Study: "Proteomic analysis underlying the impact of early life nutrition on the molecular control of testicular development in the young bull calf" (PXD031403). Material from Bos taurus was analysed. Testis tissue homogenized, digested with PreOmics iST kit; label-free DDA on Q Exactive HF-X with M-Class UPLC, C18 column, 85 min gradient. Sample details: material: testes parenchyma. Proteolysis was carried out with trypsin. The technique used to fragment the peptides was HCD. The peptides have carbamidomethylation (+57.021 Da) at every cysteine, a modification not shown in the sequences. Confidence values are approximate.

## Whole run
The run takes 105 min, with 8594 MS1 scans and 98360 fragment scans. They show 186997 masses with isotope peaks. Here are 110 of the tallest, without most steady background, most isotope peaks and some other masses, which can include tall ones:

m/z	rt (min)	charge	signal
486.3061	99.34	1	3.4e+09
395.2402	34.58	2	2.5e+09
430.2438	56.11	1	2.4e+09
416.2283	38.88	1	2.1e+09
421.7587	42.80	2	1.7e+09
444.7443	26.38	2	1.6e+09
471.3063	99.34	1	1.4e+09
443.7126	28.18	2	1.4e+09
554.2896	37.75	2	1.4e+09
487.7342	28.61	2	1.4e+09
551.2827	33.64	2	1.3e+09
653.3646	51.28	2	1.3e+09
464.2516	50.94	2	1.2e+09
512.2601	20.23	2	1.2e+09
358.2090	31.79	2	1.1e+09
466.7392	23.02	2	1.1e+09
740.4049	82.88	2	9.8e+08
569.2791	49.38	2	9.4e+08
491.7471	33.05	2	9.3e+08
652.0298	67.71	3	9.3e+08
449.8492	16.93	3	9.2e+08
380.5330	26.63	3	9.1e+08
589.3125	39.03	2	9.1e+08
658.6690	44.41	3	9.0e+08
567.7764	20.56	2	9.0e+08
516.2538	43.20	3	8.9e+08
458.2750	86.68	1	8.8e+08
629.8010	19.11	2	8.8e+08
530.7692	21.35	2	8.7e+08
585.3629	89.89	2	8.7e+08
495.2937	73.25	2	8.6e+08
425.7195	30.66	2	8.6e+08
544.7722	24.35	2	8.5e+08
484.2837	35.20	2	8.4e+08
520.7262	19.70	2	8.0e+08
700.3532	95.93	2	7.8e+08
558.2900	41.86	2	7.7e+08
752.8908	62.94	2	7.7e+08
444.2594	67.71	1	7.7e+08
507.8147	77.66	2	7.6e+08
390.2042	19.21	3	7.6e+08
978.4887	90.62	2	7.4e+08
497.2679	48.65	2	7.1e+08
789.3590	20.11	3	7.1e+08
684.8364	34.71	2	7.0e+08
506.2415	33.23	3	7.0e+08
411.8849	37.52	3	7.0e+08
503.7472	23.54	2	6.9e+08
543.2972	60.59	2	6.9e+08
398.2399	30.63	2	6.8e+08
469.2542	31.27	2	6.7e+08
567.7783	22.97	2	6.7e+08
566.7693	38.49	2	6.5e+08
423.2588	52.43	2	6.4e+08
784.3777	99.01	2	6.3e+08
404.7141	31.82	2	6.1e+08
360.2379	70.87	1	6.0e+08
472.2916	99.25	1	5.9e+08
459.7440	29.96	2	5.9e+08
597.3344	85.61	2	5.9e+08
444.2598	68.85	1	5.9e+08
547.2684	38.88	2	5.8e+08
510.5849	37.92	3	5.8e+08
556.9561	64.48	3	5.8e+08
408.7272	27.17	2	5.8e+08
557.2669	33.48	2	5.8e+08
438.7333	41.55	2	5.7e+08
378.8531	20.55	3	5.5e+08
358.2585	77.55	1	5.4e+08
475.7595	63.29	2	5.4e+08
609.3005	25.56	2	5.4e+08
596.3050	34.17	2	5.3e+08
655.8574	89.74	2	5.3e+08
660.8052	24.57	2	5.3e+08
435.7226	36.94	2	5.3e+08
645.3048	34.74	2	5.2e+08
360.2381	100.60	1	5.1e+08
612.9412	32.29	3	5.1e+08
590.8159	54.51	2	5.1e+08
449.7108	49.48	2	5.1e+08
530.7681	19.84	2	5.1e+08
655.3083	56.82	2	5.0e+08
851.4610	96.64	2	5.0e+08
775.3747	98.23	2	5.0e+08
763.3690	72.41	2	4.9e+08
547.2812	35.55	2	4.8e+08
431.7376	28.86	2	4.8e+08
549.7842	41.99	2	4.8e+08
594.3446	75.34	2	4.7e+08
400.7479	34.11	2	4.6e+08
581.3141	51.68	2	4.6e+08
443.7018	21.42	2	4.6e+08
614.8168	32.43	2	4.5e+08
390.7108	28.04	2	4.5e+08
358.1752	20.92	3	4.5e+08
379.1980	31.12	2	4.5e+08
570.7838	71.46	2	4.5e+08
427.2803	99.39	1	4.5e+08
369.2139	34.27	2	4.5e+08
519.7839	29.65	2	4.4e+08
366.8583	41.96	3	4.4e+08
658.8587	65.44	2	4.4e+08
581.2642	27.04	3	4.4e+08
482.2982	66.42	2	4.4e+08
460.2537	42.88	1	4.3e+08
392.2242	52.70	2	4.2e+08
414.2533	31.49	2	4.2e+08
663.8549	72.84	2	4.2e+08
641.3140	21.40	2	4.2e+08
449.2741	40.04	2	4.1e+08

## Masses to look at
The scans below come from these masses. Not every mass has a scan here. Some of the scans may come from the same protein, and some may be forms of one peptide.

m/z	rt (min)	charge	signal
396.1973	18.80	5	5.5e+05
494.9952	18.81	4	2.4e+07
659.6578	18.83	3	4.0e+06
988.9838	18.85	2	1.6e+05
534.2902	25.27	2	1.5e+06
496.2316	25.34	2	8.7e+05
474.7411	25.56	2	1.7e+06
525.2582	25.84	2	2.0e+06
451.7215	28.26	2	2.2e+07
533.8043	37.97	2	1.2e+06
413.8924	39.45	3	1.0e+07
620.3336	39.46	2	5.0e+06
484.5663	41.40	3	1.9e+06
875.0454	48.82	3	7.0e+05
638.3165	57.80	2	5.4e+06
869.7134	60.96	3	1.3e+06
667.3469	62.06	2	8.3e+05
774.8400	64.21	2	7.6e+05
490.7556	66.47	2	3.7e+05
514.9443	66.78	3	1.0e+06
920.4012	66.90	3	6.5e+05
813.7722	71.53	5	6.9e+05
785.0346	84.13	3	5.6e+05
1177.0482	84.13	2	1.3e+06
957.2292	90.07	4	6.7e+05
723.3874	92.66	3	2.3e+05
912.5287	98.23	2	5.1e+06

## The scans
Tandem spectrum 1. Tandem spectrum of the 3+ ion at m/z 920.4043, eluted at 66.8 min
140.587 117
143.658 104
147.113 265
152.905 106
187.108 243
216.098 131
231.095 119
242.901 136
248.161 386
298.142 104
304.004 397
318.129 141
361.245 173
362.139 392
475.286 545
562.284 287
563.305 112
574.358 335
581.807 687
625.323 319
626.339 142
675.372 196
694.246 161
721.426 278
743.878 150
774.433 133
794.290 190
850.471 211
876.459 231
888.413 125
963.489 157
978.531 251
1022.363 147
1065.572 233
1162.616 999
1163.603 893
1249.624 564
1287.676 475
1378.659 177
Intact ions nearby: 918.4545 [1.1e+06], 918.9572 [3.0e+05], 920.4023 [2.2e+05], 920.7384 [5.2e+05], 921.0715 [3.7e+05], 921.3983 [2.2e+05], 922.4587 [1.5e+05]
First choice: DVM(ox)SDETNNEETESPSQEFVNITK, firm
Source protein: Microtubule associated protein 1B (MAP1B, A0A3Q1MTY6)
Peak labels: y_1 +K (147.113), y_2 +T (248.161), y_3 +I (361.245), y_4 +N (475.286), y_5 +V (574.358), y_6 +F (721.426), y_7 +E (850.471), y_8 +Q (978.531), y_9 +S (1065.572), y_10 +P (1162.616), y_10^2 (581.807), y_11 +S (1249.624), y_11^2 (625.323), y_12 +E (1378.659), b_3 +DVM(ox) (362.139), b_7 (794.290), b_9 +NN (1022.363), b_3-64 (298.142), a_2 (187.108), int(TN) (216.098), int(TES) (318.129)

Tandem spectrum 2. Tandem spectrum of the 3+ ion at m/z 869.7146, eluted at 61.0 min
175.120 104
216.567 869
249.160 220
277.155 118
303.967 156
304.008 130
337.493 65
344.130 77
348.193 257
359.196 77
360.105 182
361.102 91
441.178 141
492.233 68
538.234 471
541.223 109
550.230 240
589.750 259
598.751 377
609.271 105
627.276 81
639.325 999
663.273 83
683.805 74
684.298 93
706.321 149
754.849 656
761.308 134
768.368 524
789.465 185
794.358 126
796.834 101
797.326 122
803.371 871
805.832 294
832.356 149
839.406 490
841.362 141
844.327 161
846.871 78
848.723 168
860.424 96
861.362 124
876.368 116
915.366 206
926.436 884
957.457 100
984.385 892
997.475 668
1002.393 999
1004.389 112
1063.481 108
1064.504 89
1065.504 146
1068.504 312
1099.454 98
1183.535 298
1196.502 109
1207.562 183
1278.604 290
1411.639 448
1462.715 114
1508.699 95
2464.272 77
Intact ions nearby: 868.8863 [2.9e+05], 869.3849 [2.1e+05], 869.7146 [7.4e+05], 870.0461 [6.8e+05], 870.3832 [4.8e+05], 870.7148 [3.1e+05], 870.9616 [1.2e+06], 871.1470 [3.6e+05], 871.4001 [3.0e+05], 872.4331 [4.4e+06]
First choice: DSTAACHTASPPPMDAASAEPYGFR, firm
Source protein: Microtubule associated protein 1B (MAP1B, A0A3Q1MTY6)
Peak labels: y_1 +R (175.120), y_5 (639.325), y_6 +E (768.368), y_7 +A (839.406), y_8 +S (926.436), y_9 +A (997.475), y_10 +A (1068.504), y_11 +D (1183.535), y_13 +PM (1411.639), y_13^2 (706.321), y_14 +P (1508.699), y_14^2 (754.849), y_15^2 +P (803.371), b_8 (844.327), b_9 +A (915.366), b_10 +S (1002.393), b_11 +P (1099.454), b_11^2 (550.230), b_12 +P (1196.502), b_12^2 (598.751), b_16^2 (805.832), b_17^2 +A (841.362), y_15-18^2 (794.358), b_10-18 (984.385), b_11-18^2 (541.223), b_12-18^2 (589.750), b_15-18^2 (761.308), b_16-18^2 (796.834), b_17-18^2 (832.356), int(PMD) (344.130), int(PPMD) (441.178), int(PPPMD) (538.234), int(PPPMDA) (609.271)

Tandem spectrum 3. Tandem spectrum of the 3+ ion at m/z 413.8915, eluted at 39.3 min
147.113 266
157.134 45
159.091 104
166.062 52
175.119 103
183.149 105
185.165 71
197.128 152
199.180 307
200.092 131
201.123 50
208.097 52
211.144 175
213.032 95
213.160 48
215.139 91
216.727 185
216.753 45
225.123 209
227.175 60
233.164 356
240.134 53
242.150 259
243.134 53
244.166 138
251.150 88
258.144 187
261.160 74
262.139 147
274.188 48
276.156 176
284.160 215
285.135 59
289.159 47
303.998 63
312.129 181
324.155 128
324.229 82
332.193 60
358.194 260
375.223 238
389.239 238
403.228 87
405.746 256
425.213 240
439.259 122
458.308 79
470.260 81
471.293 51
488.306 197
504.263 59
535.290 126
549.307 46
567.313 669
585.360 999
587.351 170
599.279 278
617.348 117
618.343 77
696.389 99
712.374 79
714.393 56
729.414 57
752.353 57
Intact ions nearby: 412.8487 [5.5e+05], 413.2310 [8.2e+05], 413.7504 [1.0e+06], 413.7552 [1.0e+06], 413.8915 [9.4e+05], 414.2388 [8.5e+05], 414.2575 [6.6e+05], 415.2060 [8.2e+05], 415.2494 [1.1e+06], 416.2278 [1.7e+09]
First choice: SSHLPTEVIEK, firm
Source protein: Microtubule associated protein 1B (MAP1B, A0A3Q1MTY6)
Peak labels: y_1 +K (147.113), y_2 +E (276.156), y_3 +I (389.239), y_4 +V (488.306), y_5 +E (617.348), b_3 +SSH (312.129), b_4 +L (425.213), b_7 +PTE (752.353), y_2-18 (258.144)

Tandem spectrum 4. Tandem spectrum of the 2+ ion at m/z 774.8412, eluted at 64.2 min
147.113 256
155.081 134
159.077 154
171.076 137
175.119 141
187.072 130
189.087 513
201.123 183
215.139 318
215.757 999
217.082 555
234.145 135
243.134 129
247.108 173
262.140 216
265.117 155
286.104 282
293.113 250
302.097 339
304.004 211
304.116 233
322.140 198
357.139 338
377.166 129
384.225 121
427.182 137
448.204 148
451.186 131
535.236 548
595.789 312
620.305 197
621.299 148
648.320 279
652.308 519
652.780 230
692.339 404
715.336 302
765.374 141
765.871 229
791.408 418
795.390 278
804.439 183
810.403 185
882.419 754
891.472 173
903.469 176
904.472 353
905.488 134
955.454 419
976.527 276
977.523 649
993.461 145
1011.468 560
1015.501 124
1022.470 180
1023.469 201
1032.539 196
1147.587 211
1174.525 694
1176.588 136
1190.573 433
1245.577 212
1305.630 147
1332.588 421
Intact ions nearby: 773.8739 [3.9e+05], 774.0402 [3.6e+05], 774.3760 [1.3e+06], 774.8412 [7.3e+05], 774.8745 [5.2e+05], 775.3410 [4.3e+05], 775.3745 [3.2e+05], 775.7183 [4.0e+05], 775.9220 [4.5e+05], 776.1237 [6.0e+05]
First choice: SESAYESFLSADDK, firm
Source protein: Microtubule associated protein 1B (MAP1B, A0A3Q1MTY6)
Peak labels: y_1 +K (147.113), y_2 +D (262.140), y_3 +D (377.166), y_4 +A (448.204), y_5 +S (535.236), y_6 +L (648.320), y_7 +F (795.390), y_8 +S (882.419), y_9 +E (1011.468), y_10 +Y (1174.525), y_12 +SA (1332.588), b_2 +SE (217.082), b_3 +S (304.116), y_9-18 (993.461), b_3-18 (286.104), b_4-18 (357.139), a_2 (189.087), int(ADD) (302.097), int(SAY) (322.140)

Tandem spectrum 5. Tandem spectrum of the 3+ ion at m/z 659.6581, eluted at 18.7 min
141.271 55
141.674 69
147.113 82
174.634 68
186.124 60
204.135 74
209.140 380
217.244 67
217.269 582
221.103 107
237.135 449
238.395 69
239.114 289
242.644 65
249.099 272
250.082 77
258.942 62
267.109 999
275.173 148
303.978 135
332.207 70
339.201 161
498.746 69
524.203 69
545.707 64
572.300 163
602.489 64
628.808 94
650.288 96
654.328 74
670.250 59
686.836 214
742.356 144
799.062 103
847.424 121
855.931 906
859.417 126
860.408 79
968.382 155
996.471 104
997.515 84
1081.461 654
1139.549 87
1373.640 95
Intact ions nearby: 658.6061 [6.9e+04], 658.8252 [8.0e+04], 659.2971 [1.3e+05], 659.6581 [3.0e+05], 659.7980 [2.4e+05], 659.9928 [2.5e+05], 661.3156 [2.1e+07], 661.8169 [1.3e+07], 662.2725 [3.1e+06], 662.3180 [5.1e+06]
First choice: HEPLQPAAHHSAEPAEAGK, good
Source protein: Methyl-CpG-binding protein 2 (MECP2, A0AAA9RUJ0)
Peak labels: y_1 +K (147.113), y_2 +G (204.135), y_3 +A (275.173), y_6 +PAE (572.300), y_9 +SAE (859.417), y_10 +H (996.471), y_10^2 (498.746), y_14^2 (686.836), y_17^2 +PLQ (855.931), b_2 +HE (267.109), y_2-18 (186.124), y_15-17^2 (742.356), y_17-17^2 (847.424), b_2-18 (249.099), a_2 (239.114), int(PLQ) (339.201)

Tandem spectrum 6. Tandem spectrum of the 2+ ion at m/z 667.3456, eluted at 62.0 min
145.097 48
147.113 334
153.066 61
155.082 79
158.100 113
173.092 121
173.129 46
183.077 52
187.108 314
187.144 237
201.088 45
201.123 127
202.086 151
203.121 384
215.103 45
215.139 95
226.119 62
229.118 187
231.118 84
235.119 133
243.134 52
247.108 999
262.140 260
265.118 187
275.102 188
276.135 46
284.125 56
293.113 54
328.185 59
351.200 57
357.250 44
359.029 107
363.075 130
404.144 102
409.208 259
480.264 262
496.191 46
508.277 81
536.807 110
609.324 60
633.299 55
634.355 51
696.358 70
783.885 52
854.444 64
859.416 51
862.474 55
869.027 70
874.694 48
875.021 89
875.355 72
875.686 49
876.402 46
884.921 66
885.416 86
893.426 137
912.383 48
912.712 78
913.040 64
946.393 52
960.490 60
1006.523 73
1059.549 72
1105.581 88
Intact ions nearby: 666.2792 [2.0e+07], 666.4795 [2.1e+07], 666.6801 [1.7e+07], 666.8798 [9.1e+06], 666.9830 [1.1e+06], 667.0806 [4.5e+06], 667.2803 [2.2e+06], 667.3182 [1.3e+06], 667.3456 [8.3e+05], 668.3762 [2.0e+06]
First choice: VEVLYEDEPLK, good
Source protein: Polycomb group RING finger protein 2 (PCGF2, E1BMR4)
Peak labels: y_1 +K (147.113), y_3 +PL (357.250), y_7 (893.426), y_9 +VL (1105.581), b_2 +VE (229.118), b_3 +V (328.185), y_7-17 (876.402), a_2 (201.123)

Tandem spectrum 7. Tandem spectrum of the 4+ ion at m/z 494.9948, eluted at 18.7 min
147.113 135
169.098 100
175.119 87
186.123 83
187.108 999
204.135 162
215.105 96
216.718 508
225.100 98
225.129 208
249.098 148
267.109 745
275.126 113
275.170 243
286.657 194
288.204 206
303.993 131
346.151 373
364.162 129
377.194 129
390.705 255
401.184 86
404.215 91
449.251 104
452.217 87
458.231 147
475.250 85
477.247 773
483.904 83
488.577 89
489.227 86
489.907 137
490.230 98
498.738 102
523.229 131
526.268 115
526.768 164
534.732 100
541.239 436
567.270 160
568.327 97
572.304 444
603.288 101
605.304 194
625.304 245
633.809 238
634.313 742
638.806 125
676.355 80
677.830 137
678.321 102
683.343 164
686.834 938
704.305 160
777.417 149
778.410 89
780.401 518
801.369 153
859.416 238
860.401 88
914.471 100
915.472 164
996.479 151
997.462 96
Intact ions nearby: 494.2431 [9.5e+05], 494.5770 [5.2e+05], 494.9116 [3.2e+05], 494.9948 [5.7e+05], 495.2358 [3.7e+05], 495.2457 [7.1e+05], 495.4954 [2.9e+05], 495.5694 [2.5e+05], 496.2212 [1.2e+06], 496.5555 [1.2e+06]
The same neutral mass as scan 5, at another charge and at about the same time. The peaks in common include that scan's y_1, y_2, y_3, y_6, y_9, y_10, y_10^2 and y_14^2.
First choice: HEPLQPAAHHSAEPAEAGK, firm
Source protein: Methyl-CpG-binding protein 2 (MECP2, A0AAA9RUJ0)
Peak labels: y_1 +K (147.113), y_2 +G (204.135), y_3 +A (275.170), y_4 +E (404.215), y_5 +A (475.250), y_6 +P (572.304), y_6^2 (286.657), y_9 +SAE (859.416), y_10 +H (996.479), y_10^2 (498.738), y_11^2 +H (567.270), y_14^2 +PAA (686.834), y_14^3 (458.231), b_2 +HE (267.109), b_3 +P (364.162), b_4 +L (477.247), b_5 +Q (605.304), b_11^2 (603.288), b_12^2 +A (638.806), y_2-18 (186.123), y_2-17 (187.108), y_7-18 (683.343), y_10-17^2 (490.230), y_14-18^2 (677.830), y_14-17^2 (678.321), b_2-18 (249.098), b_3-18 (346.151), a_4 (449.251), int(PA) (169.098), int(HS) (225.100), int(HH) (275.126), int(PAAH) (377.194)

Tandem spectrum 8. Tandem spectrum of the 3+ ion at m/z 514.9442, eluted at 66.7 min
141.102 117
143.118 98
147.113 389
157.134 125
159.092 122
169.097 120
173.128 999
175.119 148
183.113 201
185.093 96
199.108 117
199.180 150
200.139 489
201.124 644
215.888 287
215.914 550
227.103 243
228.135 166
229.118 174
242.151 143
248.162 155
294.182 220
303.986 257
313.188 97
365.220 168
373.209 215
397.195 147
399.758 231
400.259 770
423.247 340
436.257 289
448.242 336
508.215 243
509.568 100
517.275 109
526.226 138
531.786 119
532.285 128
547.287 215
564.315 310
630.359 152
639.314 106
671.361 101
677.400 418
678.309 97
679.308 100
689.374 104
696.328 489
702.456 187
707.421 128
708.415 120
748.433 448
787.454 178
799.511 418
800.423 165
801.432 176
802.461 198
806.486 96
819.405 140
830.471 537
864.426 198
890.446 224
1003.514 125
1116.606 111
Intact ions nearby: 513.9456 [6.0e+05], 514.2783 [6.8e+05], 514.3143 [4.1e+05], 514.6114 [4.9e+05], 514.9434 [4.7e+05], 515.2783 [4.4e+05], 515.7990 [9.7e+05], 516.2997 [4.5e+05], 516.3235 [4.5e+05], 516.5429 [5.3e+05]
First choice: LSPELLATGHFETK, firm
Source protein: Hexokinase-2 (HK2, A0A3Q1LZ02)
Peak labels: y_1 +K (147.113), y_2 +T (248.162), y_7 (819.405), y_8 +A (890.446), y_9 +L (1003.514), y_10 +L (1116.606), y_12^3 +PE (448.242), b_2 +LS (201.124), b_2-18 (183.113), a_2 (173.128)

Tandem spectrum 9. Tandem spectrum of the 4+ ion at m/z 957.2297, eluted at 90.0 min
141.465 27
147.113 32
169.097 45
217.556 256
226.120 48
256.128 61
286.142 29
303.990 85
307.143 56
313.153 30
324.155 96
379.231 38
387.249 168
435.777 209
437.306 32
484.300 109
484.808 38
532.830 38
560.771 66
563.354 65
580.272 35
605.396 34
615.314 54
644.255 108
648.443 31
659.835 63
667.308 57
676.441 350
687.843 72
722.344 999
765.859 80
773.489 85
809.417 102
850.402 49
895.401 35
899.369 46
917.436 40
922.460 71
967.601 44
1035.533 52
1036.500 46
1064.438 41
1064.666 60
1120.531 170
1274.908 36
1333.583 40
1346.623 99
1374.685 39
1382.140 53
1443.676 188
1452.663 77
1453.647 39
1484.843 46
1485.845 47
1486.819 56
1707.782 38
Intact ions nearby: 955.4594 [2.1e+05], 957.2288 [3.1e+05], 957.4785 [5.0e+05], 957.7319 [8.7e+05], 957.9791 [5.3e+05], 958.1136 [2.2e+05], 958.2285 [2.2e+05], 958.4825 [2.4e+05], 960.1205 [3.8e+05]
First choice: APAPLLLPPPPPPPEPQSSEDPASPPEPQDLSSSVCK, good
Source protein: Methyl-CpG-binding protein 2 (MECP2, A0AAA9RUJ0)
Peak labels: y_1 +K (147.113), y_2 +C (307.143), y_5 +SSV (580.272), y_6 +S (667.308), y_10 (1120.531), y_10^2 (560.771), y_12 +PE (1346.623), y_13 +P (1443.676), y_13^2 (722.344), y_14^2 +S (765.859), b_2 +AP (169.097), b_6 (563.354), b_7 +L (676.441), b_8 +P (773.489), b_10 +PP (967.601), b_11 +P (1064.666), b_15 (1484.843), a_7 (648.443), int(PQ) (226.120), int(PAS) (256.128), int(PQS) (313.153), int(PPE) (324.155), int(PAPL) (379.231), int(PPPPPE) (615.314), int(PQSSED) (644.255), b_15 iso1 (1485.845)

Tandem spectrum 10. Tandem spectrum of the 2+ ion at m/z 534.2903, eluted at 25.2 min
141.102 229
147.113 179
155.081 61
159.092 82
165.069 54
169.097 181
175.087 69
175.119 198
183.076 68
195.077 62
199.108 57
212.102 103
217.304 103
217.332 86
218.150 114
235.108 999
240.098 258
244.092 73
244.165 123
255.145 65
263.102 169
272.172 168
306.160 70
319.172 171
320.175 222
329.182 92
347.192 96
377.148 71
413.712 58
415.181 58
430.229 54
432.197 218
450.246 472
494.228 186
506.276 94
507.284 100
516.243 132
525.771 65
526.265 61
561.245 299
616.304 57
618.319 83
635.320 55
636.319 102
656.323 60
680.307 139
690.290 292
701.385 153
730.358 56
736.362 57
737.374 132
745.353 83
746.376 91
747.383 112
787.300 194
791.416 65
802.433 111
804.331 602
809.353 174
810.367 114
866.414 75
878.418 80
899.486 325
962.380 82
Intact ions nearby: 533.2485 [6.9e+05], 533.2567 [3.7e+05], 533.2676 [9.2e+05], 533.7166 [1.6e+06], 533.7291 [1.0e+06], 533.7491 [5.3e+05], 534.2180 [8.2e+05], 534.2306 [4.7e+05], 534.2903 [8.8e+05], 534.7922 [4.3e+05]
First choice: PAPTTDAVAPK, good
Source protein: Ribosomal L1 domain-containing protein 1 (RSL1D1, A4FV97)
Peak labels: y_1 +K (147.113), y_2 +P (244.165), y_7 (701.385), y_8 +T (802.433), y_9 +P (899.486), y_9^2 (450.246), b_2 +PA (169.097), a_2 (141.102)

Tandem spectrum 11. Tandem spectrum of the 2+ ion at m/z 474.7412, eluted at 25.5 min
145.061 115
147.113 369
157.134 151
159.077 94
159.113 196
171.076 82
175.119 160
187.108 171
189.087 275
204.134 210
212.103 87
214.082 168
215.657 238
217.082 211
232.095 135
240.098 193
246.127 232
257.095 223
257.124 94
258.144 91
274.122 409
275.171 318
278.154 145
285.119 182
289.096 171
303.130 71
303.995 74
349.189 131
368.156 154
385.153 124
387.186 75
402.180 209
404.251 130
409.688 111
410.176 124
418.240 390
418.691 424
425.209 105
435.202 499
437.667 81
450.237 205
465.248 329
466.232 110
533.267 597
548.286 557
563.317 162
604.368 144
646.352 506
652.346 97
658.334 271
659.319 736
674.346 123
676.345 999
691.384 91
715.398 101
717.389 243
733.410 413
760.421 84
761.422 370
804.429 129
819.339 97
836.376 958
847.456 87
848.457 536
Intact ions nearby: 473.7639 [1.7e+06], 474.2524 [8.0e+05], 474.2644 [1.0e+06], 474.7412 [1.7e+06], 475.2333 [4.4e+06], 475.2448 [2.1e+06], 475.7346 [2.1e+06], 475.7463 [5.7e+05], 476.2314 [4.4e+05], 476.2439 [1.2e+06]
First choice: SGSALDGVSR, firm
Source protein: Solute carrier family 4 member 1 adaptor protein (SLC4A1AP, F1MR50)
Peak labels: y_1 +R (175.119), y_4 +GVS (418.240), y_5 +D (533.267), y_6 +L (646.352), y_7 +A (717.389), b_2 +SG (145.061), b_3 +S (232.095), b_4 +A (303.130), b_3-18 (214.082), b_4-18 (285.119), precursor-17^2 (466.232)

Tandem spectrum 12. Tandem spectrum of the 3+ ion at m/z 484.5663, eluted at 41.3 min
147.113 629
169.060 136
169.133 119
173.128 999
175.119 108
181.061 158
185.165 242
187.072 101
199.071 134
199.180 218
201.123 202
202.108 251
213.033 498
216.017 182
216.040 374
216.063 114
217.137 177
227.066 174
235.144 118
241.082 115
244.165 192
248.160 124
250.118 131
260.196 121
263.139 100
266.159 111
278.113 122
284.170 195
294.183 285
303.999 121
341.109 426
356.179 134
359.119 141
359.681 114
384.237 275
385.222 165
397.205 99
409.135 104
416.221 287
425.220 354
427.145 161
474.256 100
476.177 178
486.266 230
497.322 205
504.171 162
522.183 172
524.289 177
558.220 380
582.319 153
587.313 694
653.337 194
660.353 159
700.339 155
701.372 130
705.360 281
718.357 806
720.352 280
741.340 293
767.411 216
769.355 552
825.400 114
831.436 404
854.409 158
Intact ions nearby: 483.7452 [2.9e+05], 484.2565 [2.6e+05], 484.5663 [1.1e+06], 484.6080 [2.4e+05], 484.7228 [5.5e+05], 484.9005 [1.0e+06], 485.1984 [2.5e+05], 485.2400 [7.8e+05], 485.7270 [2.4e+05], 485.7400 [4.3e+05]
First choice: EDNYVIMTTTHK, firm
Source protein: Endoplasmic reticulum lectin (ERLEC1, A0AAA9SSZ3)
Peak labels: y_1 +K (147.113), y_2 +H (284.170), y_3 +T (385.222), y_4 +T (486.266), y_5 +T (587.313), y_6 +M (718.357), y_6^2 (359.681), y_7 +I (831.436), y_7^2 (416.221), b_3 +EDN (359.119), b_4 +Y (522.183), y_2-18 (266.159), y_6-18 (700.339), b_2-18 (227.066), b_3-18 (341.109), b_4-18 (504.171)
Another precursor seems to contribute: RQVLEGEEISYK, charge 3, m/z 484.26; its peaks: b_3 (384.237), y_3 (397.205), b_4 (497.322), y_7 (825.400)

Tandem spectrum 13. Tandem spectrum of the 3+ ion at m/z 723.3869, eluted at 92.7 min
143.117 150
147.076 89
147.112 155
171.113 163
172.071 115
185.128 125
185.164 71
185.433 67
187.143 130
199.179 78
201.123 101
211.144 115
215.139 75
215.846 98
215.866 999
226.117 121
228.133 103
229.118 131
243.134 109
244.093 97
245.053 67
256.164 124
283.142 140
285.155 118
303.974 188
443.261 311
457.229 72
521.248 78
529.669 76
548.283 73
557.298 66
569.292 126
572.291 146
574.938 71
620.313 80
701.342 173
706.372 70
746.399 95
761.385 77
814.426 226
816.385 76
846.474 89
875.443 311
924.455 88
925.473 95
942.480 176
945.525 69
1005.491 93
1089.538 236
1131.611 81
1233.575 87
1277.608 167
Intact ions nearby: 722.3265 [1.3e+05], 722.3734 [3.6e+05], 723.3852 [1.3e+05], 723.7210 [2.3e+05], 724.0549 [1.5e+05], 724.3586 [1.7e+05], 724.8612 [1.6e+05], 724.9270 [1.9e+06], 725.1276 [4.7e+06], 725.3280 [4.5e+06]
First choice: LAAVLESVDQSLQLEEPQAK, good
Source protein: Gamma-parvin (PARVG, A0A3Q1MWG8)
Peak labels: y_1 +K (147.112), y_4 +PQA (443.261), y_6 +EE (701.342), y_7 +L (814.426), y_8 +Q (942.480), b_2 +LA (185.128), b_3 +A (256.164), y_2-17 (201.123)
Another precursor seems to contribute: VAGMDVELTVEER, charge 2, m/z 724.36; its peaks: b_2 (171.113), b_3 (228.133), y_6 (746.399), y_7 (875.443), y_9 (1089.538)

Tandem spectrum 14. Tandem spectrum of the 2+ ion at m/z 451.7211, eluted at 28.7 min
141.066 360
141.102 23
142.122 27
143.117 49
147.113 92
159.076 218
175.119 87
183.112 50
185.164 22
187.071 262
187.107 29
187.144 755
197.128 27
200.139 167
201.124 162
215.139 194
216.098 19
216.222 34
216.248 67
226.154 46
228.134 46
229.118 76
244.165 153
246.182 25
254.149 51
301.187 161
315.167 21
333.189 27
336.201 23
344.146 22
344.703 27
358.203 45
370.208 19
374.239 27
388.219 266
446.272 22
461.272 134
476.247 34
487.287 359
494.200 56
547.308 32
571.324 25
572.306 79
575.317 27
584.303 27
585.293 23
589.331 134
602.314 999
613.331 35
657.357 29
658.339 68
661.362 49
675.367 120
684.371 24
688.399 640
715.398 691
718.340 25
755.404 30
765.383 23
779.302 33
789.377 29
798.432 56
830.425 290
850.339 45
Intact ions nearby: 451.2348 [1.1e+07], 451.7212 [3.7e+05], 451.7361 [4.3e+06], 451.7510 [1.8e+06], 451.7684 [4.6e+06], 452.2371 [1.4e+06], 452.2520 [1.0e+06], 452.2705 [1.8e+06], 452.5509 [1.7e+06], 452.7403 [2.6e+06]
First choice: not identified

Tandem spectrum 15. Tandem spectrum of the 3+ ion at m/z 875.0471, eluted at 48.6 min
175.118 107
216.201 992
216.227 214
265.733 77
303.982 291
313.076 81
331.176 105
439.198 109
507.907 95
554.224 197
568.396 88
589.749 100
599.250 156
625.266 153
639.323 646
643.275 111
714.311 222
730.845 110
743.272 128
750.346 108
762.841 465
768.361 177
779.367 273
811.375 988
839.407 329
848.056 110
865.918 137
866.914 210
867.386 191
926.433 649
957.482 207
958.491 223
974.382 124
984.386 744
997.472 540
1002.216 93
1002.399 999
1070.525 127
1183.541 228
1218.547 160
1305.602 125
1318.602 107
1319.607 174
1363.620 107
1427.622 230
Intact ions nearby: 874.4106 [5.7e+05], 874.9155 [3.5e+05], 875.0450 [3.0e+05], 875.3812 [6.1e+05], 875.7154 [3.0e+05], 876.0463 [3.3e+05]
Against scan 2, the neutral mass is about 16.00 Da heavier. The peaks in common include that scan's b_10, y_1, y_5, y_6, y_7, y_8, y_9 and y_11. Moved by the same mass, divided by the ion's charge: that scan's y_13 to 1427.622, y_13^2 to 714.311, y_14^2 to 762.841, y_15^2 to 811.375.
First choice: DSTAACHTASPPPM(ox)DAASAEPYGFR, good
Source protein: Microtubule associated protein 1B (MAP1B, A0A3Q1MTY6)
Peak labels: y_1 +R (175.118), y_5 (639.323), y_6 +E (768.361), y_7 +A (839.407), y_8 +S (926.433), y_9 +A (997.472), y_11 +DA (1183.541), y_13 +PM(ox) (1427.622), y_13^2 (714.311), y_14^2 +P (762.841), y_15^2 +P (811.375), b_7 (743.272), b_10 +TAS (1002.399), y_6-18 (750.346), y_13-64 (1363.620), y_14-64^2 (730.845), y_15-64^2 (779.367), b_10-18 (984.386), b_12-18^2 (589.749), int(PPPM(ox)) (439.198), int(PPPM(ox)D) (554.224), int(PPM(ox)DAA) (599.250), int(PPPM(ox)DA) (625.266)

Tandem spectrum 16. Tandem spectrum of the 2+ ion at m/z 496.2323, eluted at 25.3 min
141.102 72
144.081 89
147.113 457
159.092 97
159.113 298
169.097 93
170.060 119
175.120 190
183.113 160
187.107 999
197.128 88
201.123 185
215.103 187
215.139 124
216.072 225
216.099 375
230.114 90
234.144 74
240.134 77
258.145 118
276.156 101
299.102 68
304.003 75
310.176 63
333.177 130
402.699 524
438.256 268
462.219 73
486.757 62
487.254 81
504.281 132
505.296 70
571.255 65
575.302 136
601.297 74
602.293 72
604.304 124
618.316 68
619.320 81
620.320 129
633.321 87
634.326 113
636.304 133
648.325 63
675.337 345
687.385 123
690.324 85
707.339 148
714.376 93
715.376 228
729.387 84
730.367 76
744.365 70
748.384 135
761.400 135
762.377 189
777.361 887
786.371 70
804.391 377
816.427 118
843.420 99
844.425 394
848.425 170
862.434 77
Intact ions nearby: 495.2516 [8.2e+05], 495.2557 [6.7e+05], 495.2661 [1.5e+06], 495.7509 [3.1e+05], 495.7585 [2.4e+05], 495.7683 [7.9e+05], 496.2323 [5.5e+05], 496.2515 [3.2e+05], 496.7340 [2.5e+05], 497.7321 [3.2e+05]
First choice: DVSDIEGEK, firm
Source protein: Hexokinase-2 (HK2, A0A3Q1LZ02)
Peak labels: y_1 +K (147.113), y_2 +E (276.156), y_3 +G (333.177), y_4 +E (462.219), y_5 +I (575.302), y_6 +D (690.324), y_7 +S (777.361), b_2 +DV (215.103), y_2-18 (258.145), a_2 (187.107)

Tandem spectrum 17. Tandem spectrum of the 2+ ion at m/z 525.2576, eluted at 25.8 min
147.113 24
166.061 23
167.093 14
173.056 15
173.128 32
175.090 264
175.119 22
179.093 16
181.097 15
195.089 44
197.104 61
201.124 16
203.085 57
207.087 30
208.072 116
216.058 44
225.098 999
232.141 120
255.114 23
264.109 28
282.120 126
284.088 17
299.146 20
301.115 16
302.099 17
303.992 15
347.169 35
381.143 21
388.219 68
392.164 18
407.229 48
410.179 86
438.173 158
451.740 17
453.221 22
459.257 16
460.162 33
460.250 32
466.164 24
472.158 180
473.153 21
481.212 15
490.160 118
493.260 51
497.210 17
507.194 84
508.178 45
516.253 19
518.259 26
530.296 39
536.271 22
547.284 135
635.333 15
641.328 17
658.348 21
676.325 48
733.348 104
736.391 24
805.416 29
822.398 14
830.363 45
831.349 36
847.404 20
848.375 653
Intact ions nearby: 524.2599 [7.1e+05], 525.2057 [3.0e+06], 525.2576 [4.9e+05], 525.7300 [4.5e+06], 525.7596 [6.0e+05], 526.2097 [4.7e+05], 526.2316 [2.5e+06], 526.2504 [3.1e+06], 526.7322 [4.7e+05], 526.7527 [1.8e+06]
First choice: M(ox)PFQAAPGSK, good
Source protein: Methyl-CpG-binding protein 2 (MECP2, A0AAA9RUJ0)
Peak labels: y_1 +K (147.113), y_4 +PGS (388.219), y_5 +A (459.257), y_6 +A (530.296), y_7 +Q (658.348), y_8 +F (805.416), y_9^2 +P (451.740), b_3 +M(ox)PF (392.164), y_7-17 (641.328), b_2-64 (181.097), precursor-64^2 (493.260), precursor-18^2 (516.253)

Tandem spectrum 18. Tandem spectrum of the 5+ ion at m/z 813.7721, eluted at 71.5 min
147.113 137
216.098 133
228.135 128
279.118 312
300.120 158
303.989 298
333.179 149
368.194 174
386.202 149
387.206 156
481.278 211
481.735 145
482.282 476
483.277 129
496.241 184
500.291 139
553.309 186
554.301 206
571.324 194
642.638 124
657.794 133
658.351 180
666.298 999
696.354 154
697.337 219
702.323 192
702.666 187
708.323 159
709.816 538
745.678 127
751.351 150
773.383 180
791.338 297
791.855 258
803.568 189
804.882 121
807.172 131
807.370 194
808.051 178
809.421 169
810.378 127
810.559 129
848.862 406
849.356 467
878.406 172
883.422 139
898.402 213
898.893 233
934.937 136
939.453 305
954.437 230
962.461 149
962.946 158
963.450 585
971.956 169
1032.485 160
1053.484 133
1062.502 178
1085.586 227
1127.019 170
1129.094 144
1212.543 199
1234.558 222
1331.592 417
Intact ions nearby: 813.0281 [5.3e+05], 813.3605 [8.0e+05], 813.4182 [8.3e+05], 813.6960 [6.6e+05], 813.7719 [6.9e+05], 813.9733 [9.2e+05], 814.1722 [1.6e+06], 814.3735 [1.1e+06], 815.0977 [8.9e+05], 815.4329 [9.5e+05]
First choice: QSPDHPTVGAGMLHITENGPTEVDYSPSDMQDSSLSHK, good
Source protein: Microtubule associated protein 1B (MAP1B, A0A3Q1MTY6)
Peak labels: y_1 +K (147.113), y_5 (571.324), y_6 +S (658.351), y_7 +D (773.383), y_9 +MQ (1032.485), y_11 +SD (1234.558), y_12 +P (1331.592), y_12^2 (666.298), y_13^2 +S (709.816), y_14^2 +Y (791.338), y_15^2 +D (848.862), y_16^2 +V (898.402), y_19^3 +PTE (708.323), b_2 +QS (216.098), b_19^2 (971.956), y_5-18 (553.309), y_5-17 (554.301), y_8-18 (883.422), y_12-17^2 (657.794), b_18-17^2 (934.937), b_19-18^2 (962.946), b_19-17^2 (963.450), b_21-17^2 (1062.502), b_22-17^2 (1127.019), precursor-17^5 (810.378), int(VGA) (228.135), int(SPD) (300.120)

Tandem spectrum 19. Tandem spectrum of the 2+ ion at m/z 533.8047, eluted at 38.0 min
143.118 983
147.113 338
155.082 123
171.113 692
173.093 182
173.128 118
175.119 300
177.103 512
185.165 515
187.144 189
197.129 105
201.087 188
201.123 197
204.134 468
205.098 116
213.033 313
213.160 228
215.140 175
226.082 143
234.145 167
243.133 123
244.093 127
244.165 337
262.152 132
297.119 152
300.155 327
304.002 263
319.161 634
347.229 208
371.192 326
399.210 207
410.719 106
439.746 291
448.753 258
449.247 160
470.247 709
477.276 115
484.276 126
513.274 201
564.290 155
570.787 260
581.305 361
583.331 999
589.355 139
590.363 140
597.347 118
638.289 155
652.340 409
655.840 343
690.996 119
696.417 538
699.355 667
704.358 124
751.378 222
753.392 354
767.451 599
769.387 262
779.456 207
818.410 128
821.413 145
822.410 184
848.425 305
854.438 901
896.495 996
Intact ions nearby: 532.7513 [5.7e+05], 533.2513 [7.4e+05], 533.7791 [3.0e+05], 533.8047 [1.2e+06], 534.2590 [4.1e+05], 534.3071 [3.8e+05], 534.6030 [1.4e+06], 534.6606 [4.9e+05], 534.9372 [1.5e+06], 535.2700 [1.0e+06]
First choice: AVEALLAHSR, firm
Source protein: Ribosomal L1 domain-containing protein 1 (RSL1D1, A4FV97)
Peak labels: y_1 +R (175.119), y_2 +S (262.152), y_3 +H (399.210), y_4 +A (470.247), y_5 +L (583.331), y_6 +L (696.417), y_7 +A (767.451), y_8 +E (896.495), y_8^2 (448.753), b_2 +AV (171.113), b_3 +E (300.155), b_4 +A (371.192), b_5 +L (484.276), y_8-18^2 (439.746), a_2 (143.118)

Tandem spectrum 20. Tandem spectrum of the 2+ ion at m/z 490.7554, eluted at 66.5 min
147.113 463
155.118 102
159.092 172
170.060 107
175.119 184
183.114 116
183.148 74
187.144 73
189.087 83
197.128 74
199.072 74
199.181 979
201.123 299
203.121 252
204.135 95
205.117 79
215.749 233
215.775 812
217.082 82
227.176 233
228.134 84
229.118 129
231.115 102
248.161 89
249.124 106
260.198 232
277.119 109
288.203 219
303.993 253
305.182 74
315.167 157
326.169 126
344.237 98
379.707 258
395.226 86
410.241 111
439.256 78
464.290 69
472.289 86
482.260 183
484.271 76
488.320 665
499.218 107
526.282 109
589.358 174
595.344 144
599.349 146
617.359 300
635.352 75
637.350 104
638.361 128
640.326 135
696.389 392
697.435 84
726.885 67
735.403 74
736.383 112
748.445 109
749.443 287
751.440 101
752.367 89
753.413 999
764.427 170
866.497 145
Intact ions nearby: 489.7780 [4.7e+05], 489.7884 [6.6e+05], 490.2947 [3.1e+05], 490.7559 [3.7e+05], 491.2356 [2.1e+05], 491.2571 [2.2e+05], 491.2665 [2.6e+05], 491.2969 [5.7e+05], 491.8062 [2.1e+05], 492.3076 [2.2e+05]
First choice: ESFESILR, firm
Source protein: Putative pre-mRNA-splicing factor ATP-dependent RNA helicase DHX32 (DHX32, A7MBI4)
Peak labels: y_1 +R (175.119), y_2 +L (288.203), y_4 +SI (488.320), y_5 +E (617.359), y_6 +F (764.427), b_2 +ES (217.082), y_5-18 (599.349), b_2-18 (199.072), a_2 (189.087)
Another precursor seems to contribute: DGLTISFTK, charge 2, m/z 491.26; its peaks: y_1 (147.113), y_2 (248.161), y_3 (395.226), y_4 (482.260), y_5 (595.344), y_6 (696.389), y_8 (866.497)

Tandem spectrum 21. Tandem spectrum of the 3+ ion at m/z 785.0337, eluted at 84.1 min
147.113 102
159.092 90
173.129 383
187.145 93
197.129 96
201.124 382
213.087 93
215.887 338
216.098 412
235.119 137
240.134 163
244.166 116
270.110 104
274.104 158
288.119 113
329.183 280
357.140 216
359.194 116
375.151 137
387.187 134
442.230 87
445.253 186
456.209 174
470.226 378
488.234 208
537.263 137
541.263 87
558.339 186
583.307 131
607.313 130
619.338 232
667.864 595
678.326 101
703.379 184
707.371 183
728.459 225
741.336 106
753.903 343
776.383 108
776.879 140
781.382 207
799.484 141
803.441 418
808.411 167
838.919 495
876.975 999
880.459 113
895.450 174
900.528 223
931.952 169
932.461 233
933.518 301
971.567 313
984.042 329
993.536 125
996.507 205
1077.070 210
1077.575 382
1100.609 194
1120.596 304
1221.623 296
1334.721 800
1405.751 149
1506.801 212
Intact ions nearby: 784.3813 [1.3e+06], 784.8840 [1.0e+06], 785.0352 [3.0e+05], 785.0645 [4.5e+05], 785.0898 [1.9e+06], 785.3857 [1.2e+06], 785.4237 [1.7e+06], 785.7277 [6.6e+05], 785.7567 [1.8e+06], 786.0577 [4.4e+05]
First choice: EASPDQISPVSDMTSTGLFQDK, good
Source protein: Microtubule associated protein 1B (MAP1B, A0A3Q1MTY6)
Peak labels: y_1 +K (147.113), y_4 +FQD (537.263), y_6 +GL (707.371), y_7 +T (808.411), y_8 +S (895.450), y_9 +T (996.507), b_3 +EAS (288.119), b_7 (741.336), b_3-18 (270.110)
Another precursor seems to contribute: ISGETIFVTAPHEATAGIIGVNR, charge 3, m/z 785.09; its peaks: b_2 (201.124), b_4 (387.187), y_4 (445.253), b_5 (488.234), y_5 (558.339), y_9 (900.528), y_10 (971.567), y_11 (1100.609), y_13 (1334.721), y_14 (1405.751), y_15 (1506.801)

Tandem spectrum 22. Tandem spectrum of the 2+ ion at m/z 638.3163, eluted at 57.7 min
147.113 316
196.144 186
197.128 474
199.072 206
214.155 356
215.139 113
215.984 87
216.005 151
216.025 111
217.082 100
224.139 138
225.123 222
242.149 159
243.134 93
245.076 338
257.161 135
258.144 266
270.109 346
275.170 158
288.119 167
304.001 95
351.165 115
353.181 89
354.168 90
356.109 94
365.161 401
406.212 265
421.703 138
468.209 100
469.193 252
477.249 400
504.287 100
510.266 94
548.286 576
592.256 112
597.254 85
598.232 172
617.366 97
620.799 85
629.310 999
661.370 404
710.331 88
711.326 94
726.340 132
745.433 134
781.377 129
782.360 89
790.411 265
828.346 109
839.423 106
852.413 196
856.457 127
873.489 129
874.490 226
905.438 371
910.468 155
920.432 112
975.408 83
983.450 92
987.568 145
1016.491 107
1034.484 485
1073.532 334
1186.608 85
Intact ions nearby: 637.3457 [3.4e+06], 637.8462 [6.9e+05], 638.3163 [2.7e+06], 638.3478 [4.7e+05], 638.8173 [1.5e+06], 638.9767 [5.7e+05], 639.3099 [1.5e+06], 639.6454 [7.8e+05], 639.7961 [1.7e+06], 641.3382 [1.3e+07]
First choice: QLEDELAAMQK, firm
Source protein: Tropomyosin alpha-3 chain (TPM3, Q5KR47)
Peak labels: y_1 +K (147.113), y_2 +Q (275.170), y_3 +M (406.212), y_4 +A (477.249), y_5 +A (548.286), y_6 +L (661.370), y_7 +E (790.411), y_8 +D (905.438), y_9 +E (1034.484), b_2 +QL (242.149), y_2-18 (257.161), y_2-17 (258.144), b_2-18 (224.139), b_2-17 (225.123), b_3-18 (353.181), b_3-17 (354.168), b_4-18 (468.209), b_4-17 (469.193), b_5-18 (597.254), b_5-17 (598.232), b_6-18 (710.331), b_6-17 (711.326), b_7-18 (781.377), b_7-17 (782.360), b_8-18 (852.413), b_9-18 (983.450), a_2 (214.155), precursor-18^2 (629.310), int(LE-28) (215.139), int(ED-28) (217.082), int(LE) (243.134), int(ED) (245.076)
Another precursor seems to contribute: HEMPPHIYAITDTAYR, charge 3, m/z 638.98; its peaks: y_4 (510.266), b_5 (592.256), y_6 (726.340), y_7 (839.423), y_8 (910.468), y_9 (1073.532), y_10 (1186.608)

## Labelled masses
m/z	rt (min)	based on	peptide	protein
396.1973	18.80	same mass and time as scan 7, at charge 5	HEPLQPAAHHSAEPAEAGK	MECP2
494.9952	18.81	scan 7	HEPLQPAAHHSAEPAEAGK	MECP2
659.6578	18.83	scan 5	HEPLQPAAHHSAEPAEAGK	MECP2
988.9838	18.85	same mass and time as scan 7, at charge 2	HEPLQPAAHHSAEPAEAGK	MECP2
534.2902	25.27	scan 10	PAPTTDAVAPK	RSL1D1
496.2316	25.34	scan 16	DVSDIEGEK	HK2
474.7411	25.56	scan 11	SGSALDGVSR	SLC4A1AP
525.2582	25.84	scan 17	M(ox)PFQAAPGSK	MECP2
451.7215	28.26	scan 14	unknown	-
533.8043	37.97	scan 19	AVEALLAHSR	RSL1D1
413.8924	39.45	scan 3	SSHLPTEVIEK	MAP1B
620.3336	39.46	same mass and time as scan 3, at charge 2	SSHLPTEVIEK	MAP1B
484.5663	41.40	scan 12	EDNYVIMTTTHK	ERLEC1
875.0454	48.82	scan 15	DSTAACHTASPPPM(ox)DAASAEPYGFR	MAP1B
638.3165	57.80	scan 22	QLEDELAAMQK	TPM3
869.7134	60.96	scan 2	DSTAACHTASPPPMDAASAEPYGFR	MAP1B
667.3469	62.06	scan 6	VEVLYEDEPLK	PCGF2
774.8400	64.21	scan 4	SESAYESFLSADDK	MAP1B
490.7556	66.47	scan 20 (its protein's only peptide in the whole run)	ESFESILR	DHX32 (rests on one peptide)
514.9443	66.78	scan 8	LSPELLATGHFETK	HK2
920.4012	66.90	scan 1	DVM(ox)SDETNNEETESPSQEFVNITK	MAP1B
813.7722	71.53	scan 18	QSPDHPTVGAGMLHITENGPTEVDYSPSDMQDSSLSHK	MAP1B
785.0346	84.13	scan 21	EASPDQISPVSDMTSTGLFQDK	MAP1B
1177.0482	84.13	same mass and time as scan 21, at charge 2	EASPDQISPVSDMTSTGLFQDK	MAP1B
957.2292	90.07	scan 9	APAPLLLPPPPPPPEPQSSEDPASPPEPQDLSSSVCK	MECP2
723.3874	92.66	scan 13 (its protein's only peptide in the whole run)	LAAVLESVDQSLQLEEPQAK	PARVG (rests on one peptide)
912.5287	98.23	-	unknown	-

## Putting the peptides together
- Scans 1, 2, 3, 4, 15, 18 and 21: 6 peptides of Microtubule associated protein 1B (MAP1B, A0A3Q1MTY6). These scans cover residues 1133-1156, 1339-1349, 1400-1413, 1430-1451, 1660-1697 and 1804-1828 of its 2463 residues.
- Scans 5, 7, 9 and 17: 3 peptides of Methyl-CpG-binding protein 2 (MECP2, A0AAA9RUJ0). These scans cover residues 55-73, 236-245 and 390-426 of its 498 residues.
- Scans 8 and 16: 2 peptides of Hexokinase-2 (HK2, A0A3Q1LZ02). These scans cover residues 324-346 of its 917 residues.
- Scans 10 and 19: 2 peptides of Ribosomal L1 domain-containing protein 1 (RSL1D1, A4FV97). These scans cover residues 37-46 and 316-326 of its 482 residues.